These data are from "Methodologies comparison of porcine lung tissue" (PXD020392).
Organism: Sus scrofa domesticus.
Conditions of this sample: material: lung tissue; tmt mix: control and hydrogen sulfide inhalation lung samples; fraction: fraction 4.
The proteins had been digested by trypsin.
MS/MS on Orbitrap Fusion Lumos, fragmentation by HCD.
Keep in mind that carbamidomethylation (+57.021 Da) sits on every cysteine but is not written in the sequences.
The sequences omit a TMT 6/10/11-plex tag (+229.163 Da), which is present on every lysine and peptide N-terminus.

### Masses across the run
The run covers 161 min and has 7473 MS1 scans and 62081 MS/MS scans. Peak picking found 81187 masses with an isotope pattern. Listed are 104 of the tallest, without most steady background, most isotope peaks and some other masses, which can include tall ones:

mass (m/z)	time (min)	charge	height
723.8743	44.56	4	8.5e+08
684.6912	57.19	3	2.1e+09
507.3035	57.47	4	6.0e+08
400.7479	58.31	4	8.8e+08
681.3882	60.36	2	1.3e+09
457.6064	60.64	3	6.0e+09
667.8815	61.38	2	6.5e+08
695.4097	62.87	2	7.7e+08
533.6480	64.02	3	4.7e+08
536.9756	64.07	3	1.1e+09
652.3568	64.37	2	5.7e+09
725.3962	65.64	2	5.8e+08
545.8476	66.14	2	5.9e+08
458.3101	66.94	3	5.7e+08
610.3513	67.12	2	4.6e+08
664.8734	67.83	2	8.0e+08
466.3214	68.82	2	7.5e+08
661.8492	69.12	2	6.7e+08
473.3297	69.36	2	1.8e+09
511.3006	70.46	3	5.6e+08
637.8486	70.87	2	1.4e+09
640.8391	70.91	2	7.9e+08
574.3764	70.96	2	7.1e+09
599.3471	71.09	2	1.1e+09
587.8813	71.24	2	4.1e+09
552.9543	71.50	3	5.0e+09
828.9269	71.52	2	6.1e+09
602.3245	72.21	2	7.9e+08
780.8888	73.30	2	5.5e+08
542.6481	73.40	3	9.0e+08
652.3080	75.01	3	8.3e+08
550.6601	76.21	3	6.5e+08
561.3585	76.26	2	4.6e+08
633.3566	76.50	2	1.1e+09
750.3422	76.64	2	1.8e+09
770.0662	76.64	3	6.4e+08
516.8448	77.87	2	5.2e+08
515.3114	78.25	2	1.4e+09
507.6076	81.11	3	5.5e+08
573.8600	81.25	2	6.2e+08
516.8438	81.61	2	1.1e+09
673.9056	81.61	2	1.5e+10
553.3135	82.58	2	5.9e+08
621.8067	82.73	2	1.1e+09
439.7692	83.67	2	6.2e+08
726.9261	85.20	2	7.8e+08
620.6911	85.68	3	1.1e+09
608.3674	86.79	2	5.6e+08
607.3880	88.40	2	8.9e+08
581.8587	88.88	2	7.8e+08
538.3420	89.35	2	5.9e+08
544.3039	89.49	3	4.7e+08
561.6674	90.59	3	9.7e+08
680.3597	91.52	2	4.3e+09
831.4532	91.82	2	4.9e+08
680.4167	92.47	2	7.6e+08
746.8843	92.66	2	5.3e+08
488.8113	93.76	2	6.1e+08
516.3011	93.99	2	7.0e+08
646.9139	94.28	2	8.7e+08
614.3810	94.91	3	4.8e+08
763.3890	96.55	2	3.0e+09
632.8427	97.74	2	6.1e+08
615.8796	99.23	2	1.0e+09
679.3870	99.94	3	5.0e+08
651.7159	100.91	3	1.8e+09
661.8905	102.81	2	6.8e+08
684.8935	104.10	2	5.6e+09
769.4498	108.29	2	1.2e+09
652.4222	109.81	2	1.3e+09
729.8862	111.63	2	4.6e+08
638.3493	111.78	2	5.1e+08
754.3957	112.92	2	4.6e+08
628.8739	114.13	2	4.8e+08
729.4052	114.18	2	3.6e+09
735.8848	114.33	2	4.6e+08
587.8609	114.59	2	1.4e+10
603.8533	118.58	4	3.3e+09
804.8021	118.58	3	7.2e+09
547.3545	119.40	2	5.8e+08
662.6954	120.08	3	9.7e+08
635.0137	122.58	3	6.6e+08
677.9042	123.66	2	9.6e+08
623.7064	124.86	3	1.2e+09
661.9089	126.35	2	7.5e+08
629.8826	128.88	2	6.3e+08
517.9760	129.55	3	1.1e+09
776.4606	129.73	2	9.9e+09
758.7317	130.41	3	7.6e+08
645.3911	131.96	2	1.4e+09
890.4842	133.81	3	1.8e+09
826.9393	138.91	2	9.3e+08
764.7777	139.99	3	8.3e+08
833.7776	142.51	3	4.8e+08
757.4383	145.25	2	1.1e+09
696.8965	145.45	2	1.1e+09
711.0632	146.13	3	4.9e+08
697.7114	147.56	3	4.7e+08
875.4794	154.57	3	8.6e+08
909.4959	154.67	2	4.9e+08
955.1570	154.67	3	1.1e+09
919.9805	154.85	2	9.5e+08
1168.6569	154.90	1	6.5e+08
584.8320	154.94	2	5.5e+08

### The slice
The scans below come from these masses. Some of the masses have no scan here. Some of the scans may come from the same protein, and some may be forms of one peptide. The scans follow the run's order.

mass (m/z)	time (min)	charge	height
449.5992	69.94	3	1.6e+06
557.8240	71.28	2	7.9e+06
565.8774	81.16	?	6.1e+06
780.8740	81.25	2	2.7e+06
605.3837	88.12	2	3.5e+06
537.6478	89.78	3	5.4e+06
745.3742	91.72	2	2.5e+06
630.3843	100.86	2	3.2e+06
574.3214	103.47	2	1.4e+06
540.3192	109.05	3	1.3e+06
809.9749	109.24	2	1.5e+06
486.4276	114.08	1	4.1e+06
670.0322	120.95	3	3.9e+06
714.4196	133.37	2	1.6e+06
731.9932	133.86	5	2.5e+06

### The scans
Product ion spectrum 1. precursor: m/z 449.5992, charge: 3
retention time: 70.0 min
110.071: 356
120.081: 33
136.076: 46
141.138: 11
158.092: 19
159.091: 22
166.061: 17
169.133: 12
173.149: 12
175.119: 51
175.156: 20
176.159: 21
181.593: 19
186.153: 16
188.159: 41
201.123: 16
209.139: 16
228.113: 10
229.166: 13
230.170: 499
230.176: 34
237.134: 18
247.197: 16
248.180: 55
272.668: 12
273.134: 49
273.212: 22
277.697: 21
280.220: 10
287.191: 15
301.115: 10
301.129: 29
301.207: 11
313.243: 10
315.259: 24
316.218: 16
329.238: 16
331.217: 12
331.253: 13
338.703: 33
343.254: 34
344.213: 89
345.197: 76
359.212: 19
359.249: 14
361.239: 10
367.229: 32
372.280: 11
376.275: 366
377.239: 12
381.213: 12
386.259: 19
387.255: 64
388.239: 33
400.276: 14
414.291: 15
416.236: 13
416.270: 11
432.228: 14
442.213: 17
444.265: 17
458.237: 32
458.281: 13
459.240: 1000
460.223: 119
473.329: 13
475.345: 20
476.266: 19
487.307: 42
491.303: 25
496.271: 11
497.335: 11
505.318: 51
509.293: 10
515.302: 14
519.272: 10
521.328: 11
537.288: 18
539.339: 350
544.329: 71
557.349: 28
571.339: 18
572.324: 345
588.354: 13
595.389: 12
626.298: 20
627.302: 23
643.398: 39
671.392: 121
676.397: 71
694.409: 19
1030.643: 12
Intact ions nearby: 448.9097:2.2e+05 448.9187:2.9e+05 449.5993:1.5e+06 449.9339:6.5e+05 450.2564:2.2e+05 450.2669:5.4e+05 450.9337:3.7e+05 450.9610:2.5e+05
Assigned peaks: {"110.07": "imm(H)", "136.08": "imm(Y)", "209.14": "VH-28 internal", "230.17": "whole tag", "237.13": "VH internal", "273.13": "HY-28 internal", "301.13": "HY internal", "316.22": "a1", "338.70": "y3^2", "344.21": "b1", "359.25": "y1-17", "376.28": "y1", "388.24": "y4^2", "442.21": "b2-17", "459.24": "b2", "521.33": "y2-18", "539.34": "y2", "544.33": "a3", "572.32": "b3", "643.40": "a4", "671.39": "b4", "676.40": "y3"}
Peptide call: NDIVHYK
Posterior probability: 0.99
From: Vacuolar protein sorting-associated protein 13A isoform A (A0A480QT21)

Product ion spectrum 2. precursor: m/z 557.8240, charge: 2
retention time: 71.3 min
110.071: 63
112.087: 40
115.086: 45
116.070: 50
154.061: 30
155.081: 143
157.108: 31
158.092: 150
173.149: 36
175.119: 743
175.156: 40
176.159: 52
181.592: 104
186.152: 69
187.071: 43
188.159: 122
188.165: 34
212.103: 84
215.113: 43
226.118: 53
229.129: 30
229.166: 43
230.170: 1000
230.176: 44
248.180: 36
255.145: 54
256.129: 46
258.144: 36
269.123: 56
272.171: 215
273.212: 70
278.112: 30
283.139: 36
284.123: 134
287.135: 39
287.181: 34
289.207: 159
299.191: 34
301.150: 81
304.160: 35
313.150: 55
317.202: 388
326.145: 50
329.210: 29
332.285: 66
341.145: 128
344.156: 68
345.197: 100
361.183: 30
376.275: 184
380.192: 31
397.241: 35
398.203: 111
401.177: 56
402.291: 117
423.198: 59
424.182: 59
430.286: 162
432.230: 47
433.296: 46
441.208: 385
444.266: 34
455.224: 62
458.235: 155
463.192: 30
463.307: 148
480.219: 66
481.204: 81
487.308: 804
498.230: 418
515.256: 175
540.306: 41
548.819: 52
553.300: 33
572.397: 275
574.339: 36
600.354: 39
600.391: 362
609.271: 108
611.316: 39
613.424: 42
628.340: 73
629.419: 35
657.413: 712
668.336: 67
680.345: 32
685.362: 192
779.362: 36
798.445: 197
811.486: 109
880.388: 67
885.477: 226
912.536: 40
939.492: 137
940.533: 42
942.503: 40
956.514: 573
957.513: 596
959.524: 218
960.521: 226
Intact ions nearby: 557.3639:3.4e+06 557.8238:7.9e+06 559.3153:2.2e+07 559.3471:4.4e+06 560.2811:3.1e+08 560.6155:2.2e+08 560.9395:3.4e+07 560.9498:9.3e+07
Assigned peaks: {"112.09": "imm(R-17)", "155.08": "GP internal", "157.11": "y1-18", "158.09": "y1-17", "175.12": "y1", "187.07": "GE internal", "212.10": "GPG internal", "230.17": "whole tag", "284.12": "PGE internal", "287.14": "y2-17", "289.21": "a1", "304.16": "y2", "317.20": "b1", "341.15": "GPGE internal", "344.16": "y3-17", "361.18": "y3", "402.29": "a2", "430.29": "b2", "441.21": "y4-17", "458.24": "y4", "487.31": "b3", "498.23": "y5-17", "515.26": "y5", "548.82": "p-18^2", "572.40": "a4", "600.39": "b4", "611.32": "y6-17", "628.34": "y6", "629.42": "a5", "657.41": "b5", "668.34": "y7-17", "685.36": "y7", "798.45": "y8", "811.49": "b7", "912.54": "a8", "940.53": "b8"}
Peptide call: SLGLGPGER
Posterior probability: 0.99
From: S1 RNA-binding domain-containing protein 1 (SRBD1, A0A4X1SIR7)

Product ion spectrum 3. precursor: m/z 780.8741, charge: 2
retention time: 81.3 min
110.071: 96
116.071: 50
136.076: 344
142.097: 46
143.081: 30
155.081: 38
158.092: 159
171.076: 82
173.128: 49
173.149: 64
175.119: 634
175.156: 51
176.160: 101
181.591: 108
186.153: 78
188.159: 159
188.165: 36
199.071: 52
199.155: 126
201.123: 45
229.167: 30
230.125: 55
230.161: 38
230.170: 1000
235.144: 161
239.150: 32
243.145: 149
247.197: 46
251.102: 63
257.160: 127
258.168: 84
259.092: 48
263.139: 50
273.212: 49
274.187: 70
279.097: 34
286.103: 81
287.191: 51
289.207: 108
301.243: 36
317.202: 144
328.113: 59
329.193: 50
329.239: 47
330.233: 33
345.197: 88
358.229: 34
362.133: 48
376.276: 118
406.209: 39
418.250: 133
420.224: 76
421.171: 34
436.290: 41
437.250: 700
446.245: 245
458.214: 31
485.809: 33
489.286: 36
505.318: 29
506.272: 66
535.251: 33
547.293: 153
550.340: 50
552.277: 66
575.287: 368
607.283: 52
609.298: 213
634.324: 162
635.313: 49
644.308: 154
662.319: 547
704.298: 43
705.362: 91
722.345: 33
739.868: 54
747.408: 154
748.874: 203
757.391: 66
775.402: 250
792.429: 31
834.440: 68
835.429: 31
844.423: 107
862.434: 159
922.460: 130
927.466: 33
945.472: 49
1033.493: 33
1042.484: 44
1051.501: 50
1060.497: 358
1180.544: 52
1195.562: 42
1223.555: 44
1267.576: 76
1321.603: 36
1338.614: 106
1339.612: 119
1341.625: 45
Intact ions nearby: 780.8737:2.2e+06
Assigned peaks: {"136.08": "imm(Y)", "158.09": "y1-17", "173.13": "SL-28 internal", "175.12": "y1", "201.12": "SL internal", "230.17": "whole tag", "235.14": "YV-28 internal", "251.10": "DY-28 internal", "257.16": "y2-17", "259.09": "EE internal", "263.14": "YV internal", "274.19": "y2", "279.10": "DY internal", "289.21": "a1", "317.20": "b1", "418.25": "a2", "420.22": "y3-17", "437.25": "y3", "446.25": "b2", "535.25": "y4-17", "547.29": "a3", "552.28": "y4", "575.29": "b3", "634.32": "a4", "635.31": "y5-64", "644.31": "b4-18", "662.32": "b4", "722.35": "y6-64", "747.41": "a5", "748.87": "p-64^2", "757.39": "b5-18", "775.40": "b5", "834.44": "a6", "835.43": "y7-64", "844.42": "b6-18", "862.43": "b6", "922.46": "y8-64", "945.47": "b7-64", "1051.50": "y9-64", "1060.50": "b8-64", "1180.54": "y10-64", "1223.56": "b9-64"}
Peptide call: SEESLSM(ox)DYVR
Posterior probability: 0.99
From: Vacuolar protein sorting-associated protein 13A isoform A (A0A480QT21)

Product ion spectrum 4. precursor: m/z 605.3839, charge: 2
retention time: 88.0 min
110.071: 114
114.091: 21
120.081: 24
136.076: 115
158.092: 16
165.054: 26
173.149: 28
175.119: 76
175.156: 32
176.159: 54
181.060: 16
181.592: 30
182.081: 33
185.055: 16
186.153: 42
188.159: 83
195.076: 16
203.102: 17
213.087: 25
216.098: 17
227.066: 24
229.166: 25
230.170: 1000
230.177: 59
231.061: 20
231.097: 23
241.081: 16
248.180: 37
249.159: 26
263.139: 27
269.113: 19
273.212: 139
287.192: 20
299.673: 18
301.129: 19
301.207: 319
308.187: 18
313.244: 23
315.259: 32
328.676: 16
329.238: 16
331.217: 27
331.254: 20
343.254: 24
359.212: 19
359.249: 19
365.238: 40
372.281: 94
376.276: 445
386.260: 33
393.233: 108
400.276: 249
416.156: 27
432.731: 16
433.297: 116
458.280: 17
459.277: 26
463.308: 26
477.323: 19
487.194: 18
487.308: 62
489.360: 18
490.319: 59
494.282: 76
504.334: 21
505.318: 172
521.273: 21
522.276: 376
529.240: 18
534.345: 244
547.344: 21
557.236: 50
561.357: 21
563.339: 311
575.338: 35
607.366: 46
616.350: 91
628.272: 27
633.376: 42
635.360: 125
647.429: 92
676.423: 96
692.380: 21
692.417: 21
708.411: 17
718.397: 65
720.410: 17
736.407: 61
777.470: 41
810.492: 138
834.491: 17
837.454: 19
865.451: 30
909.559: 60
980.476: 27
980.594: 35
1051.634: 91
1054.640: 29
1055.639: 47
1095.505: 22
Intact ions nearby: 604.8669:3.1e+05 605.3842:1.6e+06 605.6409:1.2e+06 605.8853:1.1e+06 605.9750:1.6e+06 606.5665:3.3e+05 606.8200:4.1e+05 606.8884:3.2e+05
Assigned peaks: {"136.08": "imm(Y)", "230.17": "whole tag", "273.21": "a1", "301.21": "b1", "359.25": "y1-17", "372.28": "a2", "376.28": "y1", "400.28": "b2", "433.30": "y2", "534.35": "y3", "563.34": "b3", "647.43": "y4", "676.42": "b4", "777.47": "b5", "810.49": "y5", "834.49": "b6", "909.56": "y6"}
Peptide call: AVYITGK
Posterior probability: 0.98
From: Vacuolar protein sorting-associated protein 13A isoform A (A0A480QT21)
Probable co-eluting peptide: YEITEDDSQEK (3+, m/z 605.64): y2 505.32, b2 522.28, y3 633.38, b3 635.36, y4 720.41, b4 736.41, b5 865.45, b6 980.48, b7 1095.51

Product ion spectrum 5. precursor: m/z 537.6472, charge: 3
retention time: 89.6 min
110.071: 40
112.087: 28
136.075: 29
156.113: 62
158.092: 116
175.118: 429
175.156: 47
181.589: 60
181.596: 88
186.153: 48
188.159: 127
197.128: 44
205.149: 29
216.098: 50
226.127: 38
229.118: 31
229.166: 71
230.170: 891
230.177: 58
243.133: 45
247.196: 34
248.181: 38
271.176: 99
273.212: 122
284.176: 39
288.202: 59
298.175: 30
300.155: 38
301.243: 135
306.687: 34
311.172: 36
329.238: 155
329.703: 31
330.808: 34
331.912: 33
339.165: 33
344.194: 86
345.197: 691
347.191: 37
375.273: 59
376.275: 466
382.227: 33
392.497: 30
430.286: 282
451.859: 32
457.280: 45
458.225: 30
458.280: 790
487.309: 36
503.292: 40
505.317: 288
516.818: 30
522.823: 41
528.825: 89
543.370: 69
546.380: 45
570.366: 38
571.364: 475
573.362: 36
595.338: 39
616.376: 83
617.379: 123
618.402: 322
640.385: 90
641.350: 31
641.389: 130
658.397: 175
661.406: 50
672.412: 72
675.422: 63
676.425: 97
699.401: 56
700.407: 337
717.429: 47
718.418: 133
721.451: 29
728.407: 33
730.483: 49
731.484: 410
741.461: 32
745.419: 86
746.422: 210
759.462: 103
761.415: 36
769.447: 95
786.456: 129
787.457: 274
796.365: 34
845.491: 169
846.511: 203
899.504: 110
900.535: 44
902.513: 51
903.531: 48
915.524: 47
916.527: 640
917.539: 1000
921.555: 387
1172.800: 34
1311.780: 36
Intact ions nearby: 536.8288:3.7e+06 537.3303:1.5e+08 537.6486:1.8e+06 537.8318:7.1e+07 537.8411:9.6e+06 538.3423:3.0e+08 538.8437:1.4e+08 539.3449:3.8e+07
Assigned peaks: {"110.07": "imm(H)", "230.17": "whole tag", "298.18": "b3^2", "345.20": "b1", "376.28": "y1", "430.29": "a2", "458.28": "b2", "546.38": "y3", "595.34": "b3", "661.41": "y4"}
Peptide call: DLHQNLDGLK
Posterior probability: 0.45
From: Laminin subunit alpha-2 (A0A8D1AS40), if the peptide is right
Probable co-eluting peptide: VELSQLR (2+, m/z 537.33): y1 175.12, y2 288.20, y4 503.29, b3 571.36, y5 616.38, b4 658.40, y6 745.42, b5 786.46

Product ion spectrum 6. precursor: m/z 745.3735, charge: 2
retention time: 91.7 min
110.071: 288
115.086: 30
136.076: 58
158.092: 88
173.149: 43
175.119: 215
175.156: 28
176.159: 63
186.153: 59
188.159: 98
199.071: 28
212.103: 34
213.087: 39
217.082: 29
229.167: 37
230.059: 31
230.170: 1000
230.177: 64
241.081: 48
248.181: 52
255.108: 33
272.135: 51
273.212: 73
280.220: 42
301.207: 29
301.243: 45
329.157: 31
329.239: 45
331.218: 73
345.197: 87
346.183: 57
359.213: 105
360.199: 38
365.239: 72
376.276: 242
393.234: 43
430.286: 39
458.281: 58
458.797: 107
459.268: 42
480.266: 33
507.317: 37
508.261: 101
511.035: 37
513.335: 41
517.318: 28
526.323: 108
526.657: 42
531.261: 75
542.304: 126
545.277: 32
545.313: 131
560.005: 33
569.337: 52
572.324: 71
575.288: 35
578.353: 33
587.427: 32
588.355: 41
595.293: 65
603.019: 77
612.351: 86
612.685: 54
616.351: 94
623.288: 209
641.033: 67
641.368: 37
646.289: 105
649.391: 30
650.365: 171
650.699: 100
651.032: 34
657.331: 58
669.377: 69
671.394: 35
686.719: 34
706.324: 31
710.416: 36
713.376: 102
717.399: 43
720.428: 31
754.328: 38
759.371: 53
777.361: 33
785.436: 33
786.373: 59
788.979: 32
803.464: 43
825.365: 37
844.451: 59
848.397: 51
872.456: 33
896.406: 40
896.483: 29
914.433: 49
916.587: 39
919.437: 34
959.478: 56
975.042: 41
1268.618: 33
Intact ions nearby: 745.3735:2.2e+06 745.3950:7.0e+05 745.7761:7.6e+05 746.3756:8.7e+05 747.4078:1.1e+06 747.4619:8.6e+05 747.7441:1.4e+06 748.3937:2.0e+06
Assigned peaks: {"158.09": "y1-17", "175.12": "y1", "230.17": "whole tag", "272.14": "y2-17", "331.22": "a1", "359.21": "b1", "360.20": "y3", "531.26": "b3", "646.29": "b4", "759.37": "b5", "844.45": "y7", "872.46": "b6", "959.48": "y8"}
Peptide call: EGN(deam)DILEEANR
Posterior probability: 0.65
Other possibilities: YDDMASAMK [0.15]
The fragments do not clearly separate these candidates.
From: Laminin subunit alpha-2 (A0A8D1AS40), if the peptide is right

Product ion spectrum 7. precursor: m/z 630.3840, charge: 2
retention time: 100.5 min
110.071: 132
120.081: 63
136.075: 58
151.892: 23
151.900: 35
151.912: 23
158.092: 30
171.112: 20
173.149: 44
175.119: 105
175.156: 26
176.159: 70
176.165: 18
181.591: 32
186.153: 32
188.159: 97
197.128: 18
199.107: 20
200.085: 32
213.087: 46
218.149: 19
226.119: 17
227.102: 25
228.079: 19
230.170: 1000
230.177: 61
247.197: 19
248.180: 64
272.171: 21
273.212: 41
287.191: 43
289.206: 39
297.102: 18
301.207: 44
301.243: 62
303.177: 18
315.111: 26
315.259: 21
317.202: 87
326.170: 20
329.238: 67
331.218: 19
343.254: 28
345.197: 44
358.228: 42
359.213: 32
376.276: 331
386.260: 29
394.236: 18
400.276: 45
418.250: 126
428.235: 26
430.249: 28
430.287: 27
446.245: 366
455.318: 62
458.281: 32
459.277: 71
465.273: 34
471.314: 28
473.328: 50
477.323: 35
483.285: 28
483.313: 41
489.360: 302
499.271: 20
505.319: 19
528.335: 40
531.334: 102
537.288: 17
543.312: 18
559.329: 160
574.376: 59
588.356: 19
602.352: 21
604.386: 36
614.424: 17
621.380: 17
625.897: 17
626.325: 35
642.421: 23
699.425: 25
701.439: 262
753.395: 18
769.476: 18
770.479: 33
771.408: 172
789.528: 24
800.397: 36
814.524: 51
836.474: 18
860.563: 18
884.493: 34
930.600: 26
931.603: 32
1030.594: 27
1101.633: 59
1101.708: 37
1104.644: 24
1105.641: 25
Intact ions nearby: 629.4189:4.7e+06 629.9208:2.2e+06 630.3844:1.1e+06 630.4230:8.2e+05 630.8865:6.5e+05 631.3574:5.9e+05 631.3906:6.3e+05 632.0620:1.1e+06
Assigned peaks: {"230.17": "whole tag", "289.21": "a1", "317.20": "b1", "326.17": "LPD internal", "376.28": "y1", "418.25": "a2", "428.24": "b2-18", "446.25": "b2", "489.36": "y2", "531.33": "a3", "559.33": "b3", "604.39": "y3", "621.38": "p-18^2", "701.44": "y4", "753.40": "b5-18", "771.41": "b5", "814.52": "y5", "884.49": "b6"}
Peptide call: SELPDLK
Posterior probability: 0.99
From: Vacuolar protein sorting-associated protein 13A isoform A (A0A480QT21)

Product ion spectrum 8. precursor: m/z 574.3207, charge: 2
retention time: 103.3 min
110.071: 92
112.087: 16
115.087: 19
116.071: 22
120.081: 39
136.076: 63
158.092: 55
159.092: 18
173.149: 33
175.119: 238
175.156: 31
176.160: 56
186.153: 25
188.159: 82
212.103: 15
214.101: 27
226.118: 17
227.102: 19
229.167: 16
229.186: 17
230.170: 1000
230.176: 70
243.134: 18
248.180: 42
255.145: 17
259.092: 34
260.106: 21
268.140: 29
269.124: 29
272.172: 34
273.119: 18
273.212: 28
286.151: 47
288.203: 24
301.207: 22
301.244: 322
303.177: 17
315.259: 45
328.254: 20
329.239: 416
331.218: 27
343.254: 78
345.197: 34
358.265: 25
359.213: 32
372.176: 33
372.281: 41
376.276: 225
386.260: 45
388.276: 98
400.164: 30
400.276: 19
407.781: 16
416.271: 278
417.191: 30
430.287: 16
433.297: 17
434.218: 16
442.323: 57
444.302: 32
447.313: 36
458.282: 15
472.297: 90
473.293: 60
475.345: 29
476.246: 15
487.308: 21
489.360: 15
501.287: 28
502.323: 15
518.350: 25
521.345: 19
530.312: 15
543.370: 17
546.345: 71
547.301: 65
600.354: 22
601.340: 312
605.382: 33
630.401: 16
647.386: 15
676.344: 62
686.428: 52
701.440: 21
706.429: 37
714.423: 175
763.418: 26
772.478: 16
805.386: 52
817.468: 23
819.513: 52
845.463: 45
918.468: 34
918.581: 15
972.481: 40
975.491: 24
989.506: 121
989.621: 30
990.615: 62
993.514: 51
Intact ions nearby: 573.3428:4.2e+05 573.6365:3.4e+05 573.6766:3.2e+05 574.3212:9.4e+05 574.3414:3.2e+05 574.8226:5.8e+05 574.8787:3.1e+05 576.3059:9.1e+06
Assigned peaks: {"112.09": "imm(R-17)", "158.09": "y1-17", "175.12": "y1", "230.17": "whole tag", "286.15": "y2-17", "303.18": "y2", "315.26": "a1", "343.25": "b1", "372.18": "EEI internal", "417.19": "y3-17", "434.22": "y3", "444.30": "a2", "472.30": "b2", "547.30": "y4", "601.34": "b3", "676.34": "y5", "686.43": "a4", "714.42": "b4", "805.39": "y6", "817.47": "a5", "845.46": "b5"}
Peptide call: LEEIMQR
Posterior probability: 0.99
From: Vacuolar protein sorting-associated protein 13A isoform A (A0A480QT21)

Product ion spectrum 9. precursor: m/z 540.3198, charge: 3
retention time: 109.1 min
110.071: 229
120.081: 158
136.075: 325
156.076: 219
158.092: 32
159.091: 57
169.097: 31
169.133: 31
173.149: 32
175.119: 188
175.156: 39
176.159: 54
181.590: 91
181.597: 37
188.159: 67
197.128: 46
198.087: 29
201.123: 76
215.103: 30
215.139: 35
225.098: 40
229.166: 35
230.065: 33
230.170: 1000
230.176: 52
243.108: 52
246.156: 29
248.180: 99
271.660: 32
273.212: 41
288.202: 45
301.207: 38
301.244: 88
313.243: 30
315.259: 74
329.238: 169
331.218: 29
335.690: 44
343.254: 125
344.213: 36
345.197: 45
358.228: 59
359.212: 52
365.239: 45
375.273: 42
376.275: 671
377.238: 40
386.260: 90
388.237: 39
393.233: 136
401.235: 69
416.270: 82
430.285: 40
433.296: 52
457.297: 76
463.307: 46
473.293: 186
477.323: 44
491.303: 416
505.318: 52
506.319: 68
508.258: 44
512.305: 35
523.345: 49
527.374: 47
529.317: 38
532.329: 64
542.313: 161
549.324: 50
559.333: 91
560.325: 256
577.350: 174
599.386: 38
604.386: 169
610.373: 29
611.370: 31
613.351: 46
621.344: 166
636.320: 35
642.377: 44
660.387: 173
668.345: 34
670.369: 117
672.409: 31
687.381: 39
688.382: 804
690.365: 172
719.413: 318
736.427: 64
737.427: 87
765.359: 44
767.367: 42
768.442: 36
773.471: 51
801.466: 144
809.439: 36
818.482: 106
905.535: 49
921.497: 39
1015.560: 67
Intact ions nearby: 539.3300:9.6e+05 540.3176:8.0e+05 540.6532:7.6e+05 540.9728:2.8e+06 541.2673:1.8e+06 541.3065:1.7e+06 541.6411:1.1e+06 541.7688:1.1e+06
Assigned peaks: {"230.17": "whole tag", "246.16": "y2^2", "301.24": "a1", "329.24": "b1", "376.28": "y1", "401.24": "y5-17^2", "416.27": "b2", "473.29": "b3", "491.30": "y2", "532.33": "a4", "542.31": "b4-18", "560.33": "b4", "604.39": "y3", "660.39": "a5", "670.37": "b5-18", "688.38": "b5", "719.41": "y4", "773.47": "a6", "801.47": "b6", "818.48": "y5", "1015.56": "b8"}
Peptide call: VSGSQIVDIDK
Posterior probability: 0.99
From: GABA type A receptor associated protein like 2 (GABARAPL2, A0A5G2QTL2)

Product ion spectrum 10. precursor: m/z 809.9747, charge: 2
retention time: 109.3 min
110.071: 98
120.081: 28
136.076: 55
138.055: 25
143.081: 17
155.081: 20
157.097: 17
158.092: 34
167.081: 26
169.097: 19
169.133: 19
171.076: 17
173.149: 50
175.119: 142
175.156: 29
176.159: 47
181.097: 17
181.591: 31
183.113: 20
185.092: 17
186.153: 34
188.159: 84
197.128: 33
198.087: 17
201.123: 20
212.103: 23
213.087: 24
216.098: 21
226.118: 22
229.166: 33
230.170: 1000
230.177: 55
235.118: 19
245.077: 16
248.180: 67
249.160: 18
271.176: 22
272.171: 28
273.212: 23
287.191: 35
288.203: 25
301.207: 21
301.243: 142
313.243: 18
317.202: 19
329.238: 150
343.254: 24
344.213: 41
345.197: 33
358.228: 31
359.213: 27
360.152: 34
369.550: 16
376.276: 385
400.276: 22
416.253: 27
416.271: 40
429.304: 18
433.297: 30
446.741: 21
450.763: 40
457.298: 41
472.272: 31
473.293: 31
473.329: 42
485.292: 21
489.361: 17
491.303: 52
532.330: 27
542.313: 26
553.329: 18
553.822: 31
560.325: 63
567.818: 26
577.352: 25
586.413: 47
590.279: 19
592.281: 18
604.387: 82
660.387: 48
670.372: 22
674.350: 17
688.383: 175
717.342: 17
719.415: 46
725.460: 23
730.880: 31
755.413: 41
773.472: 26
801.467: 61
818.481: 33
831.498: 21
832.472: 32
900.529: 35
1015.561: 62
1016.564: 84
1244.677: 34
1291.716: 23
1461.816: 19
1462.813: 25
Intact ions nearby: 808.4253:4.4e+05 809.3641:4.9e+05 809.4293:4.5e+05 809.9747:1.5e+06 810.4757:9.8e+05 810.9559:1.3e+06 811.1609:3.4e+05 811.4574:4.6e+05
The same neutral mass as scan 9, at another charge and at about the same time. The peaks in common include scan 9's b5, b6, b8, y1, y2, y3, y4 and y5.
Assigned peaks: {"230.17": "whole tag", "301.24": "a1", "329.24": "b1", "360.15": "SGSQ internal", "376.28": "y1", "416.27": "b2", "473.29": "b3", "491.30": "y2", "532.33": "a4", "542.31": "b4-18", "560.33": "b4", "604.39": "y3", "660.39": "a5", "670.37": "b5-18", "688.38": "b5", "719.42": "y4", "773.47": "a6", "801.47": "b6", "818.48": "y5", "900.53": "b7", "1015.56": "b8"}
Peptide call: VSGSQIVDIDK
Posterior probability: 0.99
From: GABA type A receptor associated protein like 2 (GABARAPL2, A0A5G2QTL2)

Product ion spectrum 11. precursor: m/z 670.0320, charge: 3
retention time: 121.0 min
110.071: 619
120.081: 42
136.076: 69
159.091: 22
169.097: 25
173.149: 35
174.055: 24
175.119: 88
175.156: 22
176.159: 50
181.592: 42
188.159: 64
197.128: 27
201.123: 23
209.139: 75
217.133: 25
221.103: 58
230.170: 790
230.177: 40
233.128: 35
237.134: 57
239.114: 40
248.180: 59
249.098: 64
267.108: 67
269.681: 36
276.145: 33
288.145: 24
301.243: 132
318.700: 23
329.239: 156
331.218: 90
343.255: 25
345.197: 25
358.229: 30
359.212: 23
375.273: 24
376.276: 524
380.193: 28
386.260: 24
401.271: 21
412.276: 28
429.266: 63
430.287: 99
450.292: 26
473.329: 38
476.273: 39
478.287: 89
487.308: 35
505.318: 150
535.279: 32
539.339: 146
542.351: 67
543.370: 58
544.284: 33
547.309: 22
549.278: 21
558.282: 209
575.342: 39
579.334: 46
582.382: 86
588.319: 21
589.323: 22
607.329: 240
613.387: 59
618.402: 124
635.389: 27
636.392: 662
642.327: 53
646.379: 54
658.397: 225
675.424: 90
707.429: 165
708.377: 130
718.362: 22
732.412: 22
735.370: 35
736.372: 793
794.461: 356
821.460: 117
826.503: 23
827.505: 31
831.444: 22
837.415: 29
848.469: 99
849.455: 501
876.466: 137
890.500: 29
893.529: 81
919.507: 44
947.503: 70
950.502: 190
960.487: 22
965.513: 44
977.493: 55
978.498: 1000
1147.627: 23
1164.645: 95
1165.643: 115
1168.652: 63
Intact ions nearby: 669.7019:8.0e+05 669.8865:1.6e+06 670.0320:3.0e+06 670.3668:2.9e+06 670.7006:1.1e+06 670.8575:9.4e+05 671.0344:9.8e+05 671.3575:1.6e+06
Assigned peaks: {"110.07": "imm(H)", "120.08": "imm(F)", "136.08": "imm(Y)", "169.10": "AP internal", "209.14": "HV-28 internal", "230.17": "whole tag", "237.13": "HV internal", "239.11": "EH-28 internal", "249.10": "EH-18 internal", "267.11": "EH internal", "318.70": "y3^2", "331.22": "b1", "376.28": "y1", "380.19": "LEH internal", "450.29": "a2", "478.29": "b2", "539.34": "y2", "549.28": "b7-18^2", "558.28": "b7^2", "579.33": "a3", "589.32": "b3-18", "607.33": "b3", "636.39": "y3", "642.33": "b9-18^2", "707.43": "y4", "708.38": "a4", "718.36": "b4-18", "735.37": "b11^2", "736.37": "b4", "794.46": "y5", "821.46": "a5", "831.44": "b5-18", "849.46": "b5", "893.53": "y6", "950.50": "a6", "960.49": "b6-18", "978.50": "b6"}
Peptide call: TFEELEHVSAPYK
Posterior probability: 0.99
From: S1 RNA-binding domain-containing protein 1 (SRBD1, A0A4X1SIR7)

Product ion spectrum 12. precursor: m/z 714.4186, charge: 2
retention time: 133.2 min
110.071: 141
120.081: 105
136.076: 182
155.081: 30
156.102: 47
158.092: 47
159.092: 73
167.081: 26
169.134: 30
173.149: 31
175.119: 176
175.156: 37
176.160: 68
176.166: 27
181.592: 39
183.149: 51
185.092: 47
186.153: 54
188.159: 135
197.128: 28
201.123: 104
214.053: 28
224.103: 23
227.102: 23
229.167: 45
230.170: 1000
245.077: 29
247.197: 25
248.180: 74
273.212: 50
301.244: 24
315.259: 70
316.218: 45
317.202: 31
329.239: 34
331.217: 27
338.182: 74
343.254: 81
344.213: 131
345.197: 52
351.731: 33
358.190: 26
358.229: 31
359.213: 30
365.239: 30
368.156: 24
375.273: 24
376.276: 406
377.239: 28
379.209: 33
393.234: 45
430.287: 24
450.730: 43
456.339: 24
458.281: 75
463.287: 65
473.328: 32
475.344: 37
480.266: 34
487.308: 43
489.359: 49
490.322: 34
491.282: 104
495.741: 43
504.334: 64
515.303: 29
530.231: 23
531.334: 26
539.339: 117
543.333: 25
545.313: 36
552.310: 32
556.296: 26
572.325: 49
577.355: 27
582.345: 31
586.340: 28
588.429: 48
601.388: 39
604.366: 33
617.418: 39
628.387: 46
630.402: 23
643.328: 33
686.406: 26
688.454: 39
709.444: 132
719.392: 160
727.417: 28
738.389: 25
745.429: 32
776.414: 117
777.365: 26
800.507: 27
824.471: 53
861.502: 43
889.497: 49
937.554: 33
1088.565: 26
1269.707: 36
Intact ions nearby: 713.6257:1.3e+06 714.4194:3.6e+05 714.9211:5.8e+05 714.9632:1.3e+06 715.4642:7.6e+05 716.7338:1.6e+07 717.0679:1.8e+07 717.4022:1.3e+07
Assigned peaks: {"120.08": "imm(F)", "136.08": "imm(Y)", "230.17": "whole tag", "316.22": "a1", "344.21": "b1", "376.28": "y1", "463.29": "a2", "491.28": "b2", "539.34": "y2", "604.37": "b3", "709.44": "y4", "719.39": "b4", "776.41": "b5", "824.47": "y5", "861.50": "a6", "889.50": "b6", "937.55": "y6"}
Peptide call: NFLDGIYK
Posterior probability: 0.99
From: Myotubularin-related protein 12 (MTMR12, A0A8D1HRW9)

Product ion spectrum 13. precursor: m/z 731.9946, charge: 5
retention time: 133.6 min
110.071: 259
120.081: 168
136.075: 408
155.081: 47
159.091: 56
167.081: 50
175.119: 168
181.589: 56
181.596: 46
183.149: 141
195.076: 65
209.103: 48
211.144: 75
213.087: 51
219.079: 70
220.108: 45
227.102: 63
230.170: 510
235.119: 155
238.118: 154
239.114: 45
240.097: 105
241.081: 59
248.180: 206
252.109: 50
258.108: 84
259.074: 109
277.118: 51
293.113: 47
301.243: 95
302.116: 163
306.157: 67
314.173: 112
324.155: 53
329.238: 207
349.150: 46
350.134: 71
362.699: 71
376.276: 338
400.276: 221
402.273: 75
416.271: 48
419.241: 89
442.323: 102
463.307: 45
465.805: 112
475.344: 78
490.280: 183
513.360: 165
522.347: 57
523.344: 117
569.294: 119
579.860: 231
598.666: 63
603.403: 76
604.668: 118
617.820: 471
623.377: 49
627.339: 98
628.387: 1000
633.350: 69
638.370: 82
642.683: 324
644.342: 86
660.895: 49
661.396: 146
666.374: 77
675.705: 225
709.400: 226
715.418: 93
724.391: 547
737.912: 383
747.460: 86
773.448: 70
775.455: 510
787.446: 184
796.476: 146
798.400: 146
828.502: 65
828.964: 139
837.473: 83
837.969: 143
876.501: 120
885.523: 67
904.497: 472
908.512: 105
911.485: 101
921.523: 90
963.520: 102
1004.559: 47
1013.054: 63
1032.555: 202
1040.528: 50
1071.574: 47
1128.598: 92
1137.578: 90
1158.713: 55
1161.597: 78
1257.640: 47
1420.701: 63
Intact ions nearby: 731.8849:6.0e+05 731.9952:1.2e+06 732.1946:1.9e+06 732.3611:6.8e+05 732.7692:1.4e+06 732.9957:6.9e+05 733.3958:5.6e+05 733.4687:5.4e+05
Assigned peaks: {"120.08": "imm(F)", "159.09": "imm(W)", "230.17": "whole tag", "376.28": "y1", "513.36": "a3", "523.34": "y2", "628.39": "b4", "747.46": "a5", "775.46": "b5", "876.50": "a6", "904.50": "b6", "1420.70": "b10"}
Peptide call: TIPSFEGCIWNLVINSVPMDFAQPVSFK as its M+1 isotope
Posterior probability: 0.55
From: Laminin subunit alpha-2 (A0A8D1AS40), if the peptide is right

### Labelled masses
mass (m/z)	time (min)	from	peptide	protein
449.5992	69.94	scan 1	NDIVHYK	Vacuolar protein sorting-associated protein 13A isoform A (A0A480QT21)
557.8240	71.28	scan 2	SLGLGPGER	SRBD1
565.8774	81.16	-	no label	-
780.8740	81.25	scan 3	SEESLSM(ox)DYVR	Vacuolar protein sorting-associated protein 13A isoform A (A0A480QT21)
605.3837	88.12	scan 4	AVYITGK	Vacuolar protein sorting-associated protein 13A isoform A (A0A480QT21)
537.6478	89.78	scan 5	DLHQNLDGLK (only a guess)	Laminin subunit alpha-2 (A0A8D1AS40), if the peptide is right
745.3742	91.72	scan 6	EGN(deam)DILEEANR (uncertain)	Laminin subunit alpha-2 (A0A8D1AS40), if the peptide is right
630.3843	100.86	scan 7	SELPDLK	Vacuolar protein sorting-associated protein 13A isoform A (A0A480QT21)
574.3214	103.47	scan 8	LEEIMQR	Vacuolar protein sorting-associated protein 13A isoform A (A0A480QT21)
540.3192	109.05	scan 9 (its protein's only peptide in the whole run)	VSGSQIVDIDK	GABARAPL2 (rests on one peptide)
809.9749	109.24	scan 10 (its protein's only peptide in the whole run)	VSGSQIVDIDK	GABARAPL2 (rests on one peptide)
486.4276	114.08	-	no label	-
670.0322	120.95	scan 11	TFEELEHVSAPYK	SRBD1
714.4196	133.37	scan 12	NFLDGIYK	MTMR12
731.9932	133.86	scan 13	TIPSFEGCIWNLVINSVPMDFAQPVSFK as its M+1 isotope (uncertain)	Laminin subunit alpha-2 (A0A8D1AS40), if the peptide is right

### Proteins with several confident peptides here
- Scans 1, 3, 4, 7 and 8: 5 peptides of Vacuolar protein sorting-associated protein 13A isoform A (A0A480QT21). These scans cover residues 684-690, 696-702, 1112-1118, 1908-1918 and 2419-2425 of its 3172 residues.
- Scans 2 and 11: 2 peptides of S1 RNA-binding domain-containing protein 1 (SRBD1, A0A4X1SIR7). These scans cover residues 320-332 and 981-989 of its 1012 residues.